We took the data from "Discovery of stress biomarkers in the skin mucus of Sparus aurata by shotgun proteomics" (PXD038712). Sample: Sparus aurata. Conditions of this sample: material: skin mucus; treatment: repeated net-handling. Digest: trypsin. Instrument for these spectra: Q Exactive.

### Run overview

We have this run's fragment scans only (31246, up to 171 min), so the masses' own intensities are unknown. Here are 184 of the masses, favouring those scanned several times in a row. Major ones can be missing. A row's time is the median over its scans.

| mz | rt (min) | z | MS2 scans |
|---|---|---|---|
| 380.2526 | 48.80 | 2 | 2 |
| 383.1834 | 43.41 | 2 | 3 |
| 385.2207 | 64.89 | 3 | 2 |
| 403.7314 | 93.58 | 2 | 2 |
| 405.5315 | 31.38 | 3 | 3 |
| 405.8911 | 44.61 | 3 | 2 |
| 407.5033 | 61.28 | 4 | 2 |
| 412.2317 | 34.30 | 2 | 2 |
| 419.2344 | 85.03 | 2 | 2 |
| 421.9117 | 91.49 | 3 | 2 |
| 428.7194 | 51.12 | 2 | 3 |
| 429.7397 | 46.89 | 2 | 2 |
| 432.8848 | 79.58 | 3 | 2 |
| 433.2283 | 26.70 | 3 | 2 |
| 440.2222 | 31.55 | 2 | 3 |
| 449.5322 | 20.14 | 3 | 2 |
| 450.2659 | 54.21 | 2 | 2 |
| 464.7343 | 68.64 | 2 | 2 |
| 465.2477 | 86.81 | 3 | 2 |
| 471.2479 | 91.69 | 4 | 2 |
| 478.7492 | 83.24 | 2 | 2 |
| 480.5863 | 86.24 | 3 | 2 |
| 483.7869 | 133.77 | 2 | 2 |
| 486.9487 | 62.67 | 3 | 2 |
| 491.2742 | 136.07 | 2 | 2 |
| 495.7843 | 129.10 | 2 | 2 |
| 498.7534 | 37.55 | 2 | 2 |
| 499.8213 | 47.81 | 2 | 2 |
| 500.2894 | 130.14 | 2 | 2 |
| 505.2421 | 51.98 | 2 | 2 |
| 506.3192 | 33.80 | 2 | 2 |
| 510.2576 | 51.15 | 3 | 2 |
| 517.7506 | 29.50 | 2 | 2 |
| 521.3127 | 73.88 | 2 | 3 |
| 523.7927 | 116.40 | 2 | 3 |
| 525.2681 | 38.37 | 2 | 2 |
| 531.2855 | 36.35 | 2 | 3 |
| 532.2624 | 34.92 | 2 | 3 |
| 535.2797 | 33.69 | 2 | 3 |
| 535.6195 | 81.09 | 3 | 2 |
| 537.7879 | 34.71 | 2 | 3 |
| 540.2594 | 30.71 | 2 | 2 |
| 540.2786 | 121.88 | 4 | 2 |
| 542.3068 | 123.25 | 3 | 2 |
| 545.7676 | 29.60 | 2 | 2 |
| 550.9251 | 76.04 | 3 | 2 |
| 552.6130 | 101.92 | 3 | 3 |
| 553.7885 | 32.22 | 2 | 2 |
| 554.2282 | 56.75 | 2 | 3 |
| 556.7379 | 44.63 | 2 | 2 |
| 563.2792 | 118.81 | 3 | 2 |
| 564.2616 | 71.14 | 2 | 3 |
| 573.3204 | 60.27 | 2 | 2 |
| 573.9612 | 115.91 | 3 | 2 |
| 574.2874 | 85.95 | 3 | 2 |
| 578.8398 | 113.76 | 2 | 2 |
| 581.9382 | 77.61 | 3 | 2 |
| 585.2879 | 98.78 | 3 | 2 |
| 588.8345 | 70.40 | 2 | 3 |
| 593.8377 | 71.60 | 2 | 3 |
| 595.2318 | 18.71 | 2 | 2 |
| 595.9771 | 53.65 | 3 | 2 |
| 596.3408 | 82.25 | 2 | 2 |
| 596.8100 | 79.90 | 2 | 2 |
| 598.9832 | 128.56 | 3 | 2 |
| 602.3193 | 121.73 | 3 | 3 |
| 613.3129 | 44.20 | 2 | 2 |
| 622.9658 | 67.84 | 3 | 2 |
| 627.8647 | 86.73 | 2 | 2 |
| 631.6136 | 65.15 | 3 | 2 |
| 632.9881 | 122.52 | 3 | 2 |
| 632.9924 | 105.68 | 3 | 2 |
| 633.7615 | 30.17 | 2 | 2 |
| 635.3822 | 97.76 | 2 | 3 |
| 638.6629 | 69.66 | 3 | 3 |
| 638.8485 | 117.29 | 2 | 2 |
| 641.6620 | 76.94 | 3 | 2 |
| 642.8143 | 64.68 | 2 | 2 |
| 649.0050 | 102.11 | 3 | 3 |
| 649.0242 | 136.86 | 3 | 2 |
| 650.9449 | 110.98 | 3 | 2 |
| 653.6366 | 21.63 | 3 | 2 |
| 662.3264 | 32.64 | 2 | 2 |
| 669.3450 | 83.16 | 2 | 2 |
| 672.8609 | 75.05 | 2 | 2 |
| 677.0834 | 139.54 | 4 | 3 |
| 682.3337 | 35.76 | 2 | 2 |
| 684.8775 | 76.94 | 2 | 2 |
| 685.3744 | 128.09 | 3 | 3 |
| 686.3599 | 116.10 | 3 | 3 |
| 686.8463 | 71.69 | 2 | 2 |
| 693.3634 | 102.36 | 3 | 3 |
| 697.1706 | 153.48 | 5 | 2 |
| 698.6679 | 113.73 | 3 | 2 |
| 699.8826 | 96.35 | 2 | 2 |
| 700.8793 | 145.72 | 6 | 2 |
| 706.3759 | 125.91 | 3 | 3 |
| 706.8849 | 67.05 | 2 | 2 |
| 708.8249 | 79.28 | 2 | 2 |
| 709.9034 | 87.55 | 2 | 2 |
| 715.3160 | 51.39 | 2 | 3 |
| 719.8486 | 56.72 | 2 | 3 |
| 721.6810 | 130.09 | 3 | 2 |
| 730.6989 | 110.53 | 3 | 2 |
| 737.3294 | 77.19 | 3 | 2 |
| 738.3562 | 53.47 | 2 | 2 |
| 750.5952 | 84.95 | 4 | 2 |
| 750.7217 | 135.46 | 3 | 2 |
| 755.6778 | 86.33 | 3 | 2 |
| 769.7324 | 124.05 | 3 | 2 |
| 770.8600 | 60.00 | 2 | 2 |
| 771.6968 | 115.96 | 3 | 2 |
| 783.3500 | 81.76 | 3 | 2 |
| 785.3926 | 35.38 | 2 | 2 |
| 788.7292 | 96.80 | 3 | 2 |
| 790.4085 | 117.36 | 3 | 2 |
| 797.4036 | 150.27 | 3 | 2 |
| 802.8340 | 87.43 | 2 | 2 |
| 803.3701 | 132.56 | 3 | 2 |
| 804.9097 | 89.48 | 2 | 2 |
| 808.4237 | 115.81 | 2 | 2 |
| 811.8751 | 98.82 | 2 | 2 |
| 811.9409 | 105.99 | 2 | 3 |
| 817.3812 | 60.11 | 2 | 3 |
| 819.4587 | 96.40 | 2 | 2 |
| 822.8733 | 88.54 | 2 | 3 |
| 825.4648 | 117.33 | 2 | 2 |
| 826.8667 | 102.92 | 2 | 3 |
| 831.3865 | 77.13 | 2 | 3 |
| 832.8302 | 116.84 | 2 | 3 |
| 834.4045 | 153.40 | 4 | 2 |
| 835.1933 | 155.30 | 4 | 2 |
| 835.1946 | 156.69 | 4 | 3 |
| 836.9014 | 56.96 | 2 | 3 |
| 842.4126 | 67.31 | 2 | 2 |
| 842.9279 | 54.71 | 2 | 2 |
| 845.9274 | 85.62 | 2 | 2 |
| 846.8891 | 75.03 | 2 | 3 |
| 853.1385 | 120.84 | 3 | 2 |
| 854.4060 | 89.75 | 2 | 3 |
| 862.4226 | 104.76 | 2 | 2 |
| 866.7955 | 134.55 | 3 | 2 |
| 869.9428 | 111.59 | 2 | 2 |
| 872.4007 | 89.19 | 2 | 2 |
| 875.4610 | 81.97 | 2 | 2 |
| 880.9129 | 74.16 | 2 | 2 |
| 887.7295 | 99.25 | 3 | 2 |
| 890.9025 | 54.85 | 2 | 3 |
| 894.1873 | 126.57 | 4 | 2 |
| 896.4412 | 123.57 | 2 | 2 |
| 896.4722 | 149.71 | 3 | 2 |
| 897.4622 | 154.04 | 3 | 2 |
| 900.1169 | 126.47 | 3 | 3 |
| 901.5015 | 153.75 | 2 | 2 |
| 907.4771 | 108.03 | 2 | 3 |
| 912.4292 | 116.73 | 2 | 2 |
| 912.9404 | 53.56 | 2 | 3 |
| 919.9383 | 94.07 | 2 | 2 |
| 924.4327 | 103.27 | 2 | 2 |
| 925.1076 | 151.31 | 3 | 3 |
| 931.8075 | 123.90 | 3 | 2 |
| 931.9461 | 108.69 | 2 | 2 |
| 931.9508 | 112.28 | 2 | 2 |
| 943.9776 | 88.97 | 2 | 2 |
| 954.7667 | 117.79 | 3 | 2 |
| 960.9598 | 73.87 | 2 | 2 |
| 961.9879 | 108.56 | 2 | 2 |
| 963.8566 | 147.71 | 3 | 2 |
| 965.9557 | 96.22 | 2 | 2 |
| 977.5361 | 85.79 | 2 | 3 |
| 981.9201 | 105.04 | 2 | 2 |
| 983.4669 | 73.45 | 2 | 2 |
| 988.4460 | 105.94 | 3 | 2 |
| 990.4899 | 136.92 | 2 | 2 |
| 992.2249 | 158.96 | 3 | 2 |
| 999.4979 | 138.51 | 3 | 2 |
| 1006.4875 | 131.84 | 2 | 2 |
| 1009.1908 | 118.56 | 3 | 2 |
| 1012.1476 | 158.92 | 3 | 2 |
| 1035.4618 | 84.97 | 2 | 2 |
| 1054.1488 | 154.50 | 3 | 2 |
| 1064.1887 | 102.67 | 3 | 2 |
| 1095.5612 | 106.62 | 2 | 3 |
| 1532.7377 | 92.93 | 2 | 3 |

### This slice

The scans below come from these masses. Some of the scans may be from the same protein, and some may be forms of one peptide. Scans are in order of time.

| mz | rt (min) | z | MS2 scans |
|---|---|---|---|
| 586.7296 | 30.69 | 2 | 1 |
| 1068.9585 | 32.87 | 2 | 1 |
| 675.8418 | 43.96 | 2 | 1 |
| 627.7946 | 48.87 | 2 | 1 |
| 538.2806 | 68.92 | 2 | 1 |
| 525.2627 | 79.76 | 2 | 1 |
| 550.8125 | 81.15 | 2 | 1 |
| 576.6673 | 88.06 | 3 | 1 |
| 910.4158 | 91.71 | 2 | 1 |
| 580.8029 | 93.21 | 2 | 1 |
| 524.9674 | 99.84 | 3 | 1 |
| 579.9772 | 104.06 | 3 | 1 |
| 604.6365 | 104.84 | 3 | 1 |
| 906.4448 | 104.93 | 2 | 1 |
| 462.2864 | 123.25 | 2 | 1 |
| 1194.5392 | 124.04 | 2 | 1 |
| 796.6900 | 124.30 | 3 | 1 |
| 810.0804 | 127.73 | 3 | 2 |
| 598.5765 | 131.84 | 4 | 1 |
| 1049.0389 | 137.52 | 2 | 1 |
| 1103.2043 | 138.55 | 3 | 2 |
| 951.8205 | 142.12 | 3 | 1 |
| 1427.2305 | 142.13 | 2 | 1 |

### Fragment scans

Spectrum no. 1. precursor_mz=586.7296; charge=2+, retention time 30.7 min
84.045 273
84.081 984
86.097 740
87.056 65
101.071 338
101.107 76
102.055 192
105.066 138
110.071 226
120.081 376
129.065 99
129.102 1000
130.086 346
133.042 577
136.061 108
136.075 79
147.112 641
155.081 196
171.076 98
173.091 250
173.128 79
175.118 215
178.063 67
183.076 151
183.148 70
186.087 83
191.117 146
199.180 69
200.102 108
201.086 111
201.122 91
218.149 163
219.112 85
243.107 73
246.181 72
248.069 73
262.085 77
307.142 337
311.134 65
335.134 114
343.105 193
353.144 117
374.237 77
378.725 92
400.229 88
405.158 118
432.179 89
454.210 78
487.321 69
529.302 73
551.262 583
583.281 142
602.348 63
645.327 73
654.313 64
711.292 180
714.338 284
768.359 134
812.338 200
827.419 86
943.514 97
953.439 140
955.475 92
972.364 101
Peak assignments: y1 +K at 147.112, y2 +C[+57.0215] at 307.142, y3 +F at 454.210, y4 +P at 551.262, y5 +C[+57.0215] at 711.292, y6 +T at 812.338, y7 +C[+57.0215] at 972.364, b2 +EA at 201.086, y1-18 at 129.102, y1-17 at 130.086, b2-18 at 183.076, b3-18 at 343.105, a1 at 102.055, a2 at 173.091, int C[+57.0215]PF at 405.158, imm. E-18 at 84.045, imm. K-17 at 84.081, imm. K at 101.107, imm. F at 120.081, imm. C(cam) at 133.042
Interpretation: EAC[+57.0215]TC[+57.0215]PFC[+57.0215]K (99%)

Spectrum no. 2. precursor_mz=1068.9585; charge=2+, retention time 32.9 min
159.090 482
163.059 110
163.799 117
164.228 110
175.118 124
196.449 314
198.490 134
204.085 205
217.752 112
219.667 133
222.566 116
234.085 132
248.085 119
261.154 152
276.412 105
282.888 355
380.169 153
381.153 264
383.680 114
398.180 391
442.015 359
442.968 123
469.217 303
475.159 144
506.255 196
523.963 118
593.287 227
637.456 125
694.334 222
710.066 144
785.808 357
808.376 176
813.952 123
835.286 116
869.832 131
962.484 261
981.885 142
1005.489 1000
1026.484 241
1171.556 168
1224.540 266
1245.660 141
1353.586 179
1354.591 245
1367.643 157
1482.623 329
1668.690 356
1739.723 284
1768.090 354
Peak assignments: y2 +NK at 261.154, y5 +GST at 506.255, y6 +S at 593.287, y7 +T at 694.334, y8 +N at 808.376, y13 at 1224.540, y14 +E at 1353.586, y15 +E at 1482.623, y17 +GE at 1668.690, y18 +A at 1739.723, b3 +NPW at 398.180, b4 +A at 469.217, b3-18 at 380.169, b3-17 at 381.153, imm. W at 159.090, y14 isotope at 1354.591
Interpretation: NPWAGEEEGSSNANTSGSTNK (99%)

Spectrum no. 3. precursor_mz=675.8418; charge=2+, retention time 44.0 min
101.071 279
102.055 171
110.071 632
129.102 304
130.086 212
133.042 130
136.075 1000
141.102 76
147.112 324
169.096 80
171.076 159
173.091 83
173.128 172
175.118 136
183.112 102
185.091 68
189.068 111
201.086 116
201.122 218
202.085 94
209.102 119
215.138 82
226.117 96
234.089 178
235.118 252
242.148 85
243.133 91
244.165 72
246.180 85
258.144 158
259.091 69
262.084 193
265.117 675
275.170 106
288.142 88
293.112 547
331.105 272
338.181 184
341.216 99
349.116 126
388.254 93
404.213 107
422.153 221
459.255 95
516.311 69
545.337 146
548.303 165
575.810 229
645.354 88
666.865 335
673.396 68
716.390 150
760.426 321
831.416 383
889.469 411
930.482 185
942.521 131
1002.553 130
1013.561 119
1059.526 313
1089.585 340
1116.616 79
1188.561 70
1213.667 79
Peak assignments: y1 +R at 175.118, y5 at 545.337, y6 +Q at 673.396, y7 +S at 760.426, y8 +E at 889.469, y9 +L at 1002.553, y10 +S at 1089.585, b2 +C[+57.0215]T at 262.084, b3 +S at 349.116, b3-18 at 331.105, a1 at 133.042, a2 at 234.089, imm. Q at 101.071, imm. E at 102.055
Interpretation: C[+57.0215]TSLESQGLVTR (90%)
Likely also present: YEEVDAEQLQK [z=2] - y1 at 147.112, y2 at 275.170, b2 at 293.112, y3 at 388.254, b3 at 422.153, y4 at 516.311, y5 at 645.354, y6 at 716.390, y7 at 831.416, y8 at 930.482, y9 at 1059.526, y10 at 1188.561

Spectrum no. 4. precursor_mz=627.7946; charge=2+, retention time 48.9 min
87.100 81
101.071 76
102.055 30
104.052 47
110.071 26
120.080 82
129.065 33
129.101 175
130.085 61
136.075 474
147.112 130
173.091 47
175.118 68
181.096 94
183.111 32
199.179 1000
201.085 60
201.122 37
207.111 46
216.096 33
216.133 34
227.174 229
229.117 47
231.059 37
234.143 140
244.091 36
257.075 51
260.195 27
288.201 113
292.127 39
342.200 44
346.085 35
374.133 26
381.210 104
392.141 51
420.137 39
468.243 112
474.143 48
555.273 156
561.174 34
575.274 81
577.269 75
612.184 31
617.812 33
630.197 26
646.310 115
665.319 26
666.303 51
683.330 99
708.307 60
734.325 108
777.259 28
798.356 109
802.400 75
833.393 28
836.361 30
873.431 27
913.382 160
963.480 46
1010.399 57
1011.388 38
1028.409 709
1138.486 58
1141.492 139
Peak assignments: y1 +K at 147.112, y2 +S at 234.143, y3 +F at 381.210, y4 +S at 468.243, y5 +S at 555.273, y6 +Q at 683.330, y7 +D at 798.356, y8 +D at 913.382, y9 +D at 1028.409, y10 +L at 1141.492, b2 +LL at 227.174, b3 +D at 342.200, y1-18 at 129.101, y1-17 at 130.085, y2-18 at 216.133, y6-18 at 665.319, y6-17 at 666.303, y9-18 at 1010.399, y9-17 at 1011.388, a2 at 199.179, int LD-28 at 201.122, int QS at 216.096, int LD at 229.117, int DD at 231.059, int DQ at 244.091, int DDD at 346.085, int DDDQ at 474.143, imm. Q at 101.071, imm. F at 120.080
Interpretation: LLDDDQSSFSK (99%)

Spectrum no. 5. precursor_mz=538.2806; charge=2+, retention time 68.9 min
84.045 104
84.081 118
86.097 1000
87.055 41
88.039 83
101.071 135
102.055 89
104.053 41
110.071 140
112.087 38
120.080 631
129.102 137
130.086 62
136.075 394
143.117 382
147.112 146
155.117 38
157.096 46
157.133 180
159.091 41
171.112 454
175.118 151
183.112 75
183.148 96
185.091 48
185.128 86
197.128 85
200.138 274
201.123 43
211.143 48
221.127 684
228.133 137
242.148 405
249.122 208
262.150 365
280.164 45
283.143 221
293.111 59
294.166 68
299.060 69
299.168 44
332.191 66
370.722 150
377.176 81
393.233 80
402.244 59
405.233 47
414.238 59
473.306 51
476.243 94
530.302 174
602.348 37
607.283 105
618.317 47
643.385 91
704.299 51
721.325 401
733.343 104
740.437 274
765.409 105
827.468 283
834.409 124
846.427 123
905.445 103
Peak assignments: y1 +R at 175.118, y2 +S at 262.150, y3 +D at 377.176, y4 +V at 476.243, y5 +M at 607.283, y6 +N at 721.325, y7 +I at 834.409, y8 +A at 905.445, b2 +GL at 171.112, b3 +A at 242.148, y6-17 at 704.299, a2 at 143.117, int AIN at 299.168, imm. L/I at 86.097, imm. N at 87.055, imm. D at 88.039, imm. M at 104.053, imm. R-17 at 112.087
Interpretation: GLAINMVDSR (99%)
Likely also present: TFSPIQINR [z=2] - b2 at 249.122, y3 at 402.244, y4 at 530.302, y5 at 643.385, y6 at 740.437, y7 at 827.468

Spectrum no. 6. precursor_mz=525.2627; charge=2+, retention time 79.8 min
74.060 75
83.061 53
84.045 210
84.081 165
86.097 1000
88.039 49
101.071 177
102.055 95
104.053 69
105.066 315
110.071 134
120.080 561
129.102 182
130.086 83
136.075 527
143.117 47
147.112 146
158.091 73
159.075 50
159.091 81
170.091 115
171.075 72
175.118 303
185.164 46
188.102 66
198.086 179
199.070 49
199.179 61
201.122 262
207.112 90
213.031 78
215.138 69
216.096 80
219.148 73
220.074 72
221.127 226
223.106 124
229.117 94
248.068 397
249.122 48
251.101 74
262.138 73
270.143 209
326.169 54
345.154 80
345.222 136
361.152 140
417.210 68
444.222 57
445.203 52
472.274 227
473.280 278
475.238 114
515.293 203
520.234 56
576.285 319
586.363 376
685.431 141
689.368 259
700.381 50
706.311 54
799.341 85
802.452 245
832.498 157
Peak assignments: y1 +R at 175.118, y4 +GWG at 475.238, y5 +T at 576.285, y6 +I at 689.368, y7 +L at 802.452, b2 +SC[+57.0215] at 248.068, b3 +L at 361.152, y1-17 at 158.091, a2 at 220.074, int TGW at 345.154, imm. T at 74.060, imm. L/I at 86.097, imm. W at 159.091
Interpretation: SC[+57.0215]LITGWGR (99%)
Likely also present: QSFVIQGLR [z=2] - b2 at 216.096, y3 at 345.222, y4 at 473.280, y5 at 586.363, y6 at 685.431, y7 at 832.498

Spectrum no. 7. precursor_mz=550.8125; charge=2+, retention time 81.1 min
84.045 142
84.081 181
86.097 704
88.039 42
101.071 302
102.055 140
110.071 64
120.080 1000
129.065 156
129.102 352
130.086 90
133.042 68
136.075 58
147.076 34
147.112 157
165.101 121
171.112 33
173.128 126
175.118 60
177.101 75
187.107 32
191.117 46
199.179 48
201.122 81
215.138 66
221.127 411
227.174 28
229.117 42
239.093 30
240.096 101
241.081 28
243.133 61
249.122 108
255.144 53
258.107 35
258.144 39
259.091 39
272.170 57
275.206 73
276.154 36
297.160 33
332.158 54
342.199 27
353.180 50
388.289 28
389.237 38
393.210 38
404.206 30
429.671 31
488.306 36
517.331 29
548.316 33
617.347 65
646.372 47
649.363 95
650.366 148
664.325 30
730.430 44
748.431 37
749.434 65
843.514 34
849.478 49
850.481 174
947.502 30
Peak assignments: y1 +K at 147.112, y2 +E at 276.154, y3 +I at 389.237, y4 +V at 488.306, y5 +E at 617.347, y6 +I at 730.430, y7 +L at 843.514, b2 +EQ at 258.107, y1-18 at 129.102, y1-17 at 130.086, y2-18 at 258.144, b2-18 at 240.096, b2-17 at 241.081, b3-18 at 353.180, a1 at 102.055, int IEV at 342.199, imm. E-18 at 84.045, imm. K-17 at 84.081, imm. L/I at 86.097, imm. Q at 101.071
Interpretation: EQLIEVIEK (99%)
Likely also present: TFTVTYIPR [z=2] - y1 at 175.118, b2 at 249.122, y2 at 272.170, y4 at 548.316, y5 at 649.363, y6 at 748.431, y7 at 849.478

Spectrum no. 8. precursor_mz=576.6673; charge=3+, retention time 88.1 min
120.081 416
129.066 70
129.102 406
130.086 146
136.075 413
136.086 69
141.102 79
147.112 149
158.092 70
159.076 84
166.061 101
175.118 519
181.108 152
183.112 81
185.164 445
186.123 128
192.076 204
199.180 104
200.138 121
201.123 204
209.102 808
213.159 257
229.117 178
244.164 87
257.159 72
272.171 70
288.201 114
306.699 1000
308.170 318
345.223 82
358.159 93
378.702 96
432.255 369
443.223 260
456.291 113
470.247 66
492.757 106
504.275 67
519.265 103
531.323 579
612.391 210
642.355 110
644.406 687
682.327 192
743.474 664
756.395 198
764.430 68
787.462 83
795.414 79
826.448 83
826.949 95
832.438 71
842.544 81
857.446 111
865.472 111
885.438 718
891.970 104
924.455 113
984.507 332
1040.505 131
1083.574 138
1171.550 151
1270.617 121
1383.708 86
Peak assignments: y1 +K at 147.112, y7 at 743.474, b7 at 756.395, b9 +DL at 984.507, y1-18 at 129.102, y1-17 at 130.086, a2 at 200.138
Interpretation: QVSELAQDLANKLGLK via the M+1 peak (25%); else TVAAGQSPSKGLVVEKR via the M+1 peak (10%)
The fragments do not clearly separate these candidates.

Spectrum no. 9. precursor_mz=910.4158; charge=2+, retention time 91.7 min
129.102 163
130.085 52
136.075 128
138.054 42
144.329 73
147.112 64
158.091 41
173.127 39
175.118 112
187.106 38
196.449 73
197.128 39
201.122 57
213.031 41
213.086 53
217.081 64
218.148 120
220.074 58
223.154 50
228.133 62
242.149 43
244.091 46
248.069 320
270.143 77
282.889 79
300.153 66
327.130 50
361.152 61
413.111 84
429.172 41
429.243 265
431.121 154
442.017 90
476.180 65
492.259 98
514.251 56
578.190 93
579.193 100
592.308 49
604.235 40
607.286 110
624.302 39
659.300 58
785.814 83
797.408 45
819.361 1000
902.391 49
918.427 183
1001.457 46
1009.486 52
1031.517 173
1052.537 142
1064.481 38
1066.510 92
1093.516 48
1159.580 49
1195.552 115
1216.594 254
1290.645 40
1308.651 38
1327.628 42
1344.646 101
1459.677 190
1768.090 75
Peak assignments: y1 +R at 175.118, y4 +VMS at 492.259, y5 +D at 607.286, y7 +PD at 819.361, y8 +V at 918.427, y9 +L at 1031.517, y10 +Q at 1159.580, y11 +G at 1216.594, y12 +Q at 1344.646, y13 +D at 1459.677, b2 +SC[+57.0215] at 248.069, b3 +I at 361.152, b4 +D at 476.180, b5 +Q at 604.235, b8 +GQL at 902.391, b9 +V at 1001.457, y1-17 at 158.091, y12-17 at 1327.628, b11-18 at 1195.552, a2 at 220.074, int VP at 197.128, int PD at 213.086, int QL at 242.149, int DQ at 244.091, int DQGQ at 429.172
Interpretation: SC[+57.0215]IDQGQLVPDDVMSR (99%)

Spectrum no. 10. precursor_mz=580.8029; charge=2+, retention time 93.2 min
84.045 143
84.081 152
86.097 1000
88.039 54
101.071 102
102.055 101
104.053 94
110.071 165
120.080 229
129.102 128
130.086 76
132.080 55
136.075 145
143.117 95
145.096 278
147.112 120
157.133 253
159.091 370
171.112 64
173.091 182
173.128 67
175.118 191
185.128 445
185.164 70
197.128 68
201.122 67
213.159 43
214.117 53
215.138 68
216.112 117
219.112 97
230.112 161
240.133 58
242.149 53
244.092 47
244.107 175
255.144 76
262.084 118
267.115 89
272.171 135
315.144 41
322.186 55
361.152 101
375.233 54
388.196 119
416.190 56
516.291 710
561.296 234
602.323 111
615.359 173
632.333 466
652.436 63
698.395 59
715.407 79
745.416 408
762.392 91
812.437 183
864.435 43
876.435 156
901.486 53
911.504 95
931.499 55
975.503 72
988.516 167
Peak assignments: y1 +R at 175.118, y3 +LS at 375.233, y5 +GE at 561.296, y6 +A at 632.333, y7 +L at 745.416, y8 +W at 931.499, y9 +G at 988.516, b2 +TA at 173.091, b3 +G at 230.112, b4 +W at 416.190, a2 at 145.096, a4 at 388.196, int LAG at 242.149, int AGW at 315.144, imm. E-18 at 84.045, imm. L/I at 86.097, imm. E at 102.055, imm. W at 159.091
Interpretation: TAGWLAGELSR (90%)

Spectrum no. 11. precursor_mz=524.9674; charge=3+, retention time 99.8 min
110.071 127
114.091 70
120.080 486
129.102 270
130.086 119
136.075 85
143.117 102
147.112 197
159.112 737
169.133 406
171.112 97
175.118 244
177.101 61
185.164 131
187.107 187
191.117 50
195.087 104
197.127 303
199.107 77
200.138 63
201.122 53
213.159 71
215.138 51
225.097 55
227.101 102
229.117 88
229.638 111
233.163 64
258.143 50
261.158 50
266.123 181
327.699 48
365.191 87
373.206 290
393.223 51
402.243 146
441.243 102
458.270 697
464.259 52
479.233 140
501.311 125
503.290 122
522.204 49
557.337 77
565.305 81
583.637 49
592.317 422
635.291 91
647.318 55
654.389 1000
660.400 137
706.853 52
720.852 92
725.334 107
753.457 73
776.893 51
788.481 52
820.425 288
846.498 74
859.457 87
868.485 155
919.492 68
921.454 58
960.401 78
Peak assignments: y1 +R at 175.118, y4 +PVS at 458.270, y4^2 at 229.638, y5 +V at 557.337, y6 +P at 654.389, y6^2 at 327.699, y7 +V at 753.457, y8 +D at 868.485, b2 +GH at 195.087, b3 +A at 266.123, b4 +V at 365.191, b5 +N at 479.233, b6 +L at 592.317, b8 +LD at 820.425, b9 +V at 919.492, y4-17 at 441.243, imm. H at 110.071
Interpretation: GHAVNLLDVPVPVSR (99%)
Likely also present: QWSHLPVC[+57.0215]TAAFR [z=3] - y3 at 393.223, y4 at 464.259, y5 at 565.305, y6 at 725.334, y8 at 921.454

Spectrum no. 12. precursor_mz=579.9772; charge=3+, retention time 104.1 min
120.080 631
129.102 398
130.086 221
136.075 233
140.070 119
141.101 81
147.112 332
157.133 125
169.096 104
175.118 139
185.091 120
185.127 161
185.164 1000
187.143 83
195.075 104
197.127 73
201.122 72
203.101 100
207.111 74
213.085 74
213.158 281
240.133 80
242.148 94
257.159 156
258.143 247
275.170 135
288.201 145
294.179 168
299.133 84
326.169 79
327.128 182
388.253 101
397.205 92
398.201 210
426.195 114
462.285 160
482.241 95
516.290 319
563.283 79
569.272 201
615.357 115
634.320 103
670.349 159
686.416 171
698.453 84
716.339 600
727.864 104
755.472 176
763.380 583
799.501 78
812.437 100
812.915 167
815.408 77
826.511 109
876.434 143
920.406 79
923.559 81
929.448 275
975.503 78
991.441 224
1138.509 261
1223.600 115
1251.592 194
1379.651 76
Peak assignments: y1 +K at 147.112, y2 +Q at 275.170, y3 +L at 388.253, y11^2 at 670.349, y12^2 +D at 727.864, y13^2 +A at 763.380, y14^2 +V at 812.915, b2 +LV at 213.158, y1-18 at 129.102, y1-17 at 130.086, y2-18 at 257.159, y2-17 at 258.143, a2 at 185.164, imm. F at 120.080, imm. Y at 136.075
Interpretation: LVADAVRDEYAFLQK (99%)

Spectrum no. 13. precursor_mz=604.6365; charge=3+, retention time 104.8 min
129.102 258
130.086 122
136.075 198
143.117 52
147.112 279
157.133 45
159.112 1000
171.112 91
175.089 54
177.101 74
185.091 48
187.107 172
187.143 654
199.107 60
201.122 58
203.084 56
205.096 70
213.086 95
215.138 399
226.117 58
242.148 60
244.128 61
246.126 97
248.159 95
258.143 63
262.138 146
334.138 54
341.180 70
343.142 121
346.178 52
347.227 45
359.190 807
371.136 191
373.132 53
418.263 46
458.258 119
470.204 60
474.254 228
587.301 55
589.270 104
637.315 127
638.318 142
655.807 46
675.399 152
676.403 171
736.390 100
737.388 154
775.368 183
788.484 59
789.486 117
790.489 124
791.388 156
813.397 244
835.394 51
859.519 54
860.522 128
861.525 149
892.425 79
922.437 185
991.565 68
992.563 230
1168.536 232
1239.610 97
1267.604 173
Peak assignments: y1 +K at 147.112, y2 +D at 262.138, y3 +P at 359.190, y4 +V at 458.258, y5 +E at 587.301, y7 +GF at 791.388, y14^2 at 813.397, b2 +SV at 187.107, b3 +G at 244.128, b7 at 775.368, b8 +F at 922.437, y1-18 at 129.102, y1-17 at 130.086, y3-18 at 341.180, b3-18 at 226.117, a2 at 159.112, int GF-28 at 177.101, int PD-28 at 185.091, int GF at 205.096, int PD at 213.086, int GFE at 334.138, imm. Y at 136.075
Interpretation: SVGYRPDFVGFEVPDK (99%)

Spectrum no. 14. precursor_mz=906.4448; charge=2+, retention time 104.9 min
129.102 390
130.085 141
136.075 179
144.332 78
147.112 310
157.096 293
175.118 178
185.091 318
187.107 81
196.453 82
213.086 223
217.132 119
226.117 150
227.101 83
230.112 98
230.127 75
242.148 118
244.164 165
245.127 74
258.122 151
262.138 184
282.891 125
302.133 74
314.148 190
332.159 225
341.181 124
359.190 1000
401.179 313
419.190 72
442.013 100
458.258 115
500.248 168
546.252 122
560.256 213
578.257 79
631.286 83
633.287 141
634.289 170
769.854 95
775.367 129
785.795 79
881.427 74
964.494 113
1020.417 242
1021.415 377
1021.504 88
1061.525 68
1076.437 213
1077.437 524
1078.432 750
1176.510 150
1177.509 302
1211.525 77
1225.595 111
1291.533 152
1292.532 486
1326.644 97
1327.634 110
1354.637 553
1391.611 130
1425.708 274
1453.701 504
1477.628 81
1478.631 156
The same neutral mass as scan 13, at another charge and at about the same time. The peaks in common include scan 13's b2, b7, y1, y2, y3 and y4.
Peak assignments: y1 +K at 147.112, y2 +D at 262.138, y3 +P at 359.190, y4 +V at 458.258, b2 +SV at 187.107, b7 at 775.367, b9 +FV at 1021.504, b11 +GF at 1225.595, b12 +E at 1354.637, b13 +V at 1453.701, y1-18 at 129.102, y1-17 at 130.085, y3-18 at 341.181, b3-18 at 226.117, a12 at 1326.644, a13 at 1425.708, int DFVG at 419.190, imm. Y at 136.075
Interpretation: SVGYRPDFVGFEVPDK (90%)

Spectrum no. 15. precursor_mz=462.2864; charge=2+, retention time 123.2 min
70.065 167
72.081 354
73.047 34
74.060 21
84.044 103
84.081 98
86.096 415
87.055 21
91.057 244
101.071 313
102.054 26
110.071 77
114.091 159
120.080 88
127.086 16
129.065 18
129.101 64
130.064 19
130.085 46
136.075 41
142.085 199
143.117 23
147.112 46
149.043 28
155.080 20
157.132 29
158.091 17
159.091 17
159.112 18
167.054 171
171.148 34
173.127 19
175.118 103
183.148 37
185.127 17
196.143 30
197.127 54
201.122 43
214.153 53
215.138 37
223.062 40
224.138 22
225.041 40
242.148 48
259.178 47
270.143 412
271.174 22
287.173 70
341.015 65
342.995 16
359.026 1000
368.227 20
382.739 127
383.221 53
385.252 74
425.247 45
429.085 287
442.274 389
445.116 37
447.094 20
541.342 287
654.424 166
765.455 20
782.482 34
Peak assignments: y1 +R at 175.118, y3 +PL at 385.252, y4 +G at 442.274, y5 +V at 541.342, y5^2 at 271.174, y6 +L at 654.424, y7 +Q at 782.482, b1 +[+42.0106]-V at 142.085, b2 +Q at 270.143, b3 +L at 383.221, y1-17 at 158.091, y3-17 at 368.227, y4-17 at 425.247, y7-17 at 765.455, a1 at 114.091, a2 at 242.148, int GP-28 at 127.086, int GP at 155.080, imm. P at 70.065, imm. V at 72.081, imm. Q-17 at 84.044, imm. L/I at 86.096, imm. Q at 101.071
Interpretation: [+42.0106]-VQLVGPLR (99%)

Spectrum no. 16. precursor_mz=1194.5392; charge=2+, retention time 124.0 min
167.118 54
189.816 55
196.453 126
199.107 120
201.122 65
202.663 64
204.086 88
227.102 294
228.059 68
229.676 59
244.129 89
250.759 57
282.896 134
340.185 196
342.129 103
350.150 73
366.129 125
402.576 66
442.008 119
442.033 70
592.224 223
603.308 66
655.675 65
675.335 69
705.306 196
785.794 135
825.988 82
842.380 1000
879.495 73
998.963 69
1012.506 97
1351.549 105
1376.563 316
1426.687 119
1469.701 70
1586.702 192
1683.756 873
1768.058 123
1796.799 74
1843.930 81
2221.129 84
Peak assignments: y12 at 1376.563, y14 +PL at 1586.702, y15 +P at 1683.756, y15^2 at 842.380, b3 +SYD at 366.129, b5 +PE at 592.224, b6 +L at 705.306, int PE-28 at 199.107, int PE at 227.102, int PEL at 340.185, int DPE at 342.129
Interpretation: SYDPELPPLPEDIDDDEDSVK (90%)

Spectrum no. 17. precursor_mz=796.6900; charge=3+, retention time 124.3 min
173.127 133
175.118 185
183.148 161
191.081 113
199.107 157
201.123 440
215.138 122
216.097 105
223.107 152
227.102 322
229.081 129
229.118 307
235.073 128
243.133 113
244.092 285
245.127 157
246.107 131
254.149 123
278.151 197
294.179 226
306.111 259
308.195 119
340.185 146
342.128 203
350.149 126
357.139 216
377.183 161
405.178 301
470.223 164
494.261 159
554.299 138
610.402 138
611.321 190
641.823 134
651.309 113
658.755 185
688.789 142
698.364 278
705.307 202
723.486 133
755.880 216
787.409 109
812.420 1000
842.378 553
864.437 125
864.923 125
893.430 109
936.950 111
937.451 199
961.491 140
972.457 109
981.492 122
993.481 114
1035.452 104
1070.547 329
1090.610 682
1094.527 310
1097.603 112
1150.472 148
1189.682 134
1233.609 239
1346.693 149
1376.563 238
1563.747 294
Same neutral mass as scan 16, at another charge and at about the same time. Recurring here: that scan's b6, y12 and y15^2.
Peak assignments: y9 at 1035.452, y10 +D at 1150.472, y12 +PE at 1376.563, y12^2 at 688.789, y15^2 +PPL at 842.378, b6 at 705.307, a2 at 223.107
Interpretation: SYDPELPPLPEDIDDDEDSVK (60%)

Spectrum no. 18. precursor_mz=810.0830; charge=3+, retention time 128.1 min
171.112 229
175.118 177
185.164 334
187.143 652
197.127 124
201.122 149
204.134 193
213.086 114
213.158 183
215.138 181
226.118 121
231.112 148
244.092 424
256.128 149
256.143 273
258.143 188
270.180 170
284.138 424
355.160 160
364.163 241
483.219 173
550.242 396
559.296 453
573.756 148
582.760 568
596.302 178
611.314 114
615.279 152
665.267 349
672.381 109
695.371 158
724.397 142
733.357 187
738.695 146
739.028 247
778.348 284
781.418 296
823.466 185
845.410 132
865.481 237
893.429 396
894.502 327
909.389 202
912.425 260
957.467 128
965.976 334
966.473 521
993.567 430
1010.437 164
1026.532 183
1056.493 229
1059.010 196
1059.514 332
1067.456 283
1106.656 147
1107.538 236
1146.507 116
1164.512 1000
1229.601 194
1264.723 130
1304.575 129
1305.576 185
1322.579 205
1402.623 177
Peak assignments: y2 +GK at 204.134, y3 +C[+57.0215] at 364.163, y4 +W at 550.242, y5 +D at 665.267, y6 +L at 778.348, y7 +M at 909.389, y8 +T at 1010.437, y9 +G at 1067.456, y10 +P at 1164.512, y10^2 at 582.760, y12 +GT at 1322.579, b2 +GI at 171.112, b7 at 781.418, b8 +I at 894.502, b9 +V at 993.567, b10 +I at 1106.656, b12 +GT at 1264.723, y10-18 at 1146.507, y10-18^2 at 573.756, y12-18 at 1304.575, b13-18^2 at 672.381, int GTP at 256.128, int VIG at 270.180, int PQE at 355.160, int PQEQ at 483.219, int PQEQI at 596.302, int PGTMLD at 615.279, int PQEQIV at 695.371, y12-18 isotope at 1305.576
Interpretation: GIKPQEQIVIGTPGTMLDWC[+57.0215]GK (99%)

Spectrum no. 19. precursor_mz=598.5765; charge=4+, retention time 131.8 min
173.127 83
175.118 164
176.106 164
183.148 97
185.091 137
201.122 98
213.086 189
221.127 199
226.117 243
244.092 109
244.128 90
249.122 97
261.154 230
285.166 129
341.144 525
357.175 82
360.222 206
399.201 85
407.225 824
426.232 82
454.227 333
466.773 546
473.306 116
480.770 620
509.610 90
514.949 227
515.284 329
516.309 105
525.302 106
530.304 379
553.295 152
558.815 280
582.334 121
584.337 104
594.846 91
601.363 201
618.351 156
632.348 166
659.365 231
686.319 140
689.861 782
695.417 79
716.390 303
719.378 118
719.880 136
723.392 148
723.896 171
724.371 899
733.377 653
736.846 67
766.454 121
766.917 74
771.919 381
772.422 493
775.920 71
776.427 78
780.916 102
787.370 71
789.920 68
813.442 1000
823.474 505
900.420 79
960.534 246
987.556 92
Peak assignments: y2 +NK at 261.154, y3 +V at 360.222, y4 +L at 473.306, y5 +Q at 601.363, y6 +D at 716.390, y7 +P at 813.442, y7^2 at 407.225, b3 +GAR at 285.166, b6 +PLS at 582.334, b7 +L at 695.417, b8 +A at 766.454, b9 +G at 823.474, b10 +H at 960.534, b10^2 at 480.770, b11^2 +V at 530.304, b12^2 +G at 558.815, b13^2 +F at 632.348, b14^2 +D at 689.861, b15^2 +S at 733.377, b16^2 +L at 789.920, y2-17 at 244.128, y5-17 at 584.337, b15-18^2 at 724.371, b16-18^2 at 780.916, int LS-28 at 173.127, int PD-28 at 185.091, int LS at 201.122, int PD at 213.086, int DQ at 244.092, int PDQ at 341.144, int DQL at 357.175, int LPDQ at 454.227, int PDQLV at 553.295
Interpretation: GARPLSLAGHVGFDSLPDQLVNK (99%)

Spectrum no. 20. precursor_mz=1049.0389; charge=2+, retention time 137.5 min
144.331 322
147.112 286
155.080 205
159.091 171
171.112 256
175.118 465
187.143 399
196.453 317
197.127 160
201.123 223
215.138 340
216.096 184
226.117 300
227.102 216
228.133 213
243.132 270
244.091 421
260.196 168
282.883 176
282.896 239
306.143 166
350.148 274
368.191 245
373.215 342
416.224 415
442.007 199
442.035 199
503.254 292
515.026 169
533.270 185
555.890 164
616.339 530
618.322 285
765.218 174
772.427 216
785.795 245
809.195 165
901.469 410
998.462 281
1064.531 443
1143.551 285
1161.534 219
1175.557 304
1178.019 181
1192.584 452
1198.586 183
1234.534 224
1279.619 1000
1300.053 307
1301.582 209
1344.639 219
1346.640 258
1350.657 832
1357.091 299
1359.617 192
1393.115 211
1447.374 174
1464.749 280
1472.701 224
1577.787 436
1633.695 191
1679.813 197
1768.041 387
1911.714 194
Peak assignments: y1 +R at 175.118, y4 +GPS at 416.224, y5 +S at 503.254, y6 +L at 616.339, y8 +GV at 772.427, y9 +E at 901.469, y10 +Y at 1064.531, y11 +Q at 1192.584, y12 +S at 1279.619, y13 +A at 1350.657, y15 +NL at 1577.787, b2 +TL at 215.138, y11-17 at 1175.557, b2-18 at 197.127, a2 at 187.143, int FGT at 306.143
Interpretation: TLFGTNLASQYEGVLSGPSR (99%)

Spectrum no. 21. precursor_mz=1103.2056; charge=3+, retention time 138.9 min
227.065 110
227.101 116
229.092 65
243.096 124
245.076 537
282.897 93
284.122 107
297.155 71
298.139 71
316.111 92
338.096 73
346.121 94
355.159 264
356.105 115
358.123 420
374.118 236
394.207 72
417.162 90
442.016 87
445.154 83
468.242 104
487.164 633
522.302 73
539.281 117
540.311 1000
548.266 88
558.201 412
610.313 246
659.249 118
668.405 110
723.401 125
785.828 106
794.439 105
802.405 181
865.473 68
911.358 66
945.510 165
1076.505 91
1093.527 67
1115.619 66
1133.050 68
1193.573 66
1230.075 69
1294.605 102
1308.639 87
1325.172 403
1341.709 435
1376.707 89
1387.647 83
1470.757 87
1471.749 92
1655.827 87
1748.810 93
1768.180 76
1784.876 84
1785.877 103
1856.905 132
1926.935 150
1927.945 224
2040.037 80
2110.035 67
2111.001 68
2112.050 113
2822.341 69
Peak assignments: y5 at 540.311, y6 +K at 668.405, y8 +NY at 945.510, y10 +AV at 1115.619, y12 +PE at 1341.709, y13 +E at 1470.757, y15 +NA at 1655.827, y16 +E at 1784.876, y18 +AA at 1926.935, y19 +I at 2040.037, y25^2 at 1325.172, b2 +[+42.0106]-AE at 243.096, b3 +D at 358.123, b4 +E at 487.164, b5 +A at 558.201, b6 +T at 659.249, int ED-18 at 227.065, int PE at 227.101, int ED at 245.076, int PAQ at 297.155, int AEP at 298.139, int DEA at 316.111, int PEQ at 355.159, int EDE-18 at 356.105, int EDE at 374.118, int PPAQ at 394.207, int DEAT at 417.162, int EDEA at 445.154, int PEQL at 468.242, int PEQLA at 539.281, int PEQLAA at 610.313, y13 isotope at 1471.749, y16 isotope at 1785.877, y18 isotope at 1927.945
Interpretation: [+42.0106]-AEDEATPEQLAAIAAENAEPEAVNYKPPAQK (99%)

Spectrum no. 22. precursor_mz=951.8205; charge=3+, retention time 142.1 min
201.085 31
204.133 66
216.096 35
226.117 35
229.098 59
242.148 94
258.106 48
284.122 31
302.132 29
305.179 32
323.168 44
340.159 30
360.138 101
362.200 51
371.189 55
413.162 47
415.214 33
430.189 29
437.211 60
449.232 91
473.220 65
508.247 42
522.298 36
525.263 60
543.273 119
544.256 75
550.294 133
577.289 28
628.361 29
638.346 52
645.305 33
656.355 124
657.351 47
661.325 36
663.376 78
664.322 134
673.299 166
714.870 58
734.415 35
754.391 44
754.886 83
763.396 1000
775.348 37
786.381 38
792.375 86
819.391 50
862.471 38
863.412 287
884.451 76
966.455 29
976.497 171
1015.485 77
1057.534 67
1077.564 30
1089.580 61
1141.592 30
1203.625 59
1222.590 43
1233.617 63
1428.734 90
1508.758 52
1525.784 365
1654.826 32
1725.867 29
Peak assignments: y2 +GK at 204.133, y3 +T at 305.179, y4 +G at 362.200, y5 +S at 449.232, y6 +Q at 577.289, y7 +S at 664.322, y8 +Q at 792.375, y9 +A at 863.412, y10 +I at 976.497, y11 +L at 1089.580, y12 +N at 1203.625, y14 +PQ at 1428.734, y14^2 at 714.870, y15 +P at 1525.784, y15^2 at 763.396, y16 +E at 1654.826, y17 +A at 1725.867, b2 +IQ at 242.148, b3 +E at 371.189, b5 +TA at 543.273, b6 +L at 656.355, b8 +PM at 884.451, b9 +M at 1015.485, y8-17 at 775.348, y15-17 at 1508.758, y15-18^2 at 754.391, y15-17^2 at 754.886, y24-17^2 at 1233.617, b5-18 at 525.263, b6-18 at 638.346, a6 at 628.361, int AE at 201.085, int QS at 216.096, int PQ at 226.117, int PM at 229.098, int QE at 258.106, int ETA-18 at 284.122, int ETA at 302.132, int PPQ at 323.168, int PQN at 340.159, int PMM at 360.138, int ETAL at 415.214, int QETA at 430.189, int PPQN at 437.211, int LPMM at 473.220, int PMMLA at 544.256, int PPQNL at 550.294, int PPQNLI at 663.376, int PMMLAE at 673.299
Interpretation: IQETALPMMLAEPPQNLIAQSQSGTGK (99%)

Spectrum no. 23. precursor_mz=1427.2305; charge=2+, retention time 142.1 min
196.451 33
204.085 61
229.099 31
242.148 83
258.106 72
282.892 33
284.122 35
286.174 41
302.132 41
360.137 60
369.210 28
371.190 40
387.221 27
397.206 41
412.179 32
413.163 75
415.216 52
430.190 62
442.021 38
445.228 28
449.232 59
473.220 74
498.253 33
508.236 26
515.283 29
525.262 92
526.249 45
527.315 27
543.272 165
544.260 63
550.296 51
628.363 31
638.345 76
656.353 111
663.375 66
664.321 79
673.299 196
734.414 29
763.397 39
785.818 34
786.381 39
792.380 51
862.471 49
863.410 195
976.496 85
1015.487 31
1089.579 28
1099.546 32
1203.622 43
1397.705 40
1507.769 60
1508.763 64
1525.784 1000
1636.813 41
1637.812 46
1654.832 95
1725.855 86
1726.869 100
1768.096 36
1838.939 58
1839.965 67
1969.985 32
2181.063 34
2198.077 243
Same neutral mass as scan 22, at another charge and at about the same time. Recurring here: scan 22's y9, y10, y11, y12, y15, y15^2, y16 and y17.
Peak assignments: y5 at 449.232, y7 +SQ at 664.321, y8 +Q at 792.380, y9 +A at 863.410, y10 +I at 976.496, y11 +L at 1089.579, y12 +N at 1203.622, y15 +PPQ at 1525.784, y15^2 at 763.397, y16 +E at 1654.832, y17 +A at 1725.855, y18 +L at 1838.939, y19 +M at 1969.985, y21 +PM at 2198.077, y21^2 at 1099.546, b2 +IQ at 242.148, b3 +E at 371.190, b5 +TA at 543.272, b6 +L at 656.353, b9 +PMM at 1015.487, y15-18 at 1507.769, y15-17 at 1508.763, y16-18 at 1636.813, y16-17 at 1637.812, y21-17 at 2181.063, b5-18 at 525.262, b5-17 at 526.249, b6-18 at 638.345, a6 at 628.363, int PM at 229.099, int QE at 258.106, int ETA-18 at 284.122, int TAL at 286.174, int ETA at 302.132, int PMM at 360.137, int ETAL at 415.216, int QETA at 430.190, int LPMM at 473.220, int PMMLA at 544.260, int PPQNL at 550.296, int PPQNLI at 663.375, int PMMLAE at 673.299, y17 isotope at 1726.869
Interpretation: IQETALPMMLAEPPQNLIAQSQSGTGK (99%)

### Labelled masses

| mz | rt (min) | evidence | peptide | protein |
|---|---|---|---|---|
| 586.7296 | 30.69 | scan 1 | EAC[+57.0215]TC[+57.0215]PFC[+57.0215]K | SP1 |
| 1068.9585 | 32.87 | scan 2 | NPWAGEEEGSSNANTSGSTNK | HTT |
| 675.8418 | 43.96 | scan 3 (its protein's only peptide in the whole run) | C[+57.0215]TSLESQGLVTR | UPAR/Ly6 domain-containing protein (A0A671U5D5) (rests on one peptide) |
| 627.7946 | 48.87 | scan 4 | LLDDDQSSFSK | SEPTIN10 |
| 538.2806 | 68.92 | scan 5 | GLAINMVDSR | DDX19B |
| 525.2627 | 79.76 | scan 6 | SC[+57.0215]LITGWGR | si:ch211-212d10.1 |
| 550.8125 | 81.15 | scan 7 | EQLIEVIEK | AP3B1 |
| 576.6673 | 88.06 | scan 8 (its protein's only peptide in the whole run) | QVSELAQDLANKLGLK via the M+1 peak (only a guess) | ZC3H7B, if the peptide is right (rests on one peptide) |
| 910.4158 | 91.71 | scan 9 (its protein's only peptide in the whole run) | SC[+57.0215]IDQGQLVPDDVMSR | AK3 (rests on one peptide) |
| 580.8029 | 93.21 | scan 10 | TAGWLAGELSR | DDX19B |
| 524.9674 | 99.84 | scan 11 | GHAVNLLDVPVPVSR | DNM1L |
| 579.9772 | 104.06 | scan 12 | LVADAVRDEYAFLQK | DNM1L |
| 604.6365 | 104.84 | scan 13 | SVGYRPDFVGFEVPDK | HPRT1 |
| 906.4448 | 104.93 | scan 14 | SVGYRPDFVGFEVPDK | HPRT1 |
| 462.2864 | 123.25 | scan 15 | [+42.0106]-VQLVGPLR | UBA2 |
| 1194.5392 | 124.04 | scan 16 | SYDPELPPLPEDIDDDEDSVK | MPP7 |
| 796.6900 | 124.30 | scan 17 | SYDPELPPLPEDIDDDEDSVK (uncertain) | MPP7, if the peptide is right |
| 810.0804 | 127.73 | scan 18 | GIKPQEQIVIGTPGTMLDWC[+57.0215]GK | DDX19B |
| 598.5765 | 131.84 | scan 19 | GARPLSLAGHVGFDSLPDQLVNK | SEPTIN10 |
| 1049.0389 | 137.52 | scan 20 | TLFGTNLASQYEGVLSGPSR | HTT |
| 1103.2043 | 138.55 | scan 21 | [+42.0106]-AEDEATPEQLAAIAAENAEPEAVNYKPPAQK | ARHGDIA |
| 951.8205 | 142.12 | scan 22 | IQETALPMMLAEPPQNLIAQSQSGTGK | DDX19B |
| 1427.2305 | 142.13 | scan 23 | IQETALPMMLAEPPQNLIAQSQSGTGK | DDX19B |

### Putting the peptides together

- Scans 2 and 20: 2 peptides of Huntingtin (HTT, A0A671YLK0). These scans cover residues 1074-1094 and 1290-1309 of its 3130 residues.
- Scans 4 and 19: 2 peptides of Septin (SEPTIN10, A0A671WK05). These scans cover residues 13-35 and 388-398 of its 431 residues.
- Scans 5, 10, 18, 22 and 23: 4 peptides of RNA helicase (DDX19B, A0A671WUJ4). These scans cover residues 129-155, 217-238, 356-366 and 448-457 of its 490 residues.
- Scans 11 and 12: 2 peptides of Dynamin-1-like protein (DNM1L, A0A671VDK2). These scans cover residues 256-270 and 602-616 of its 718 residues.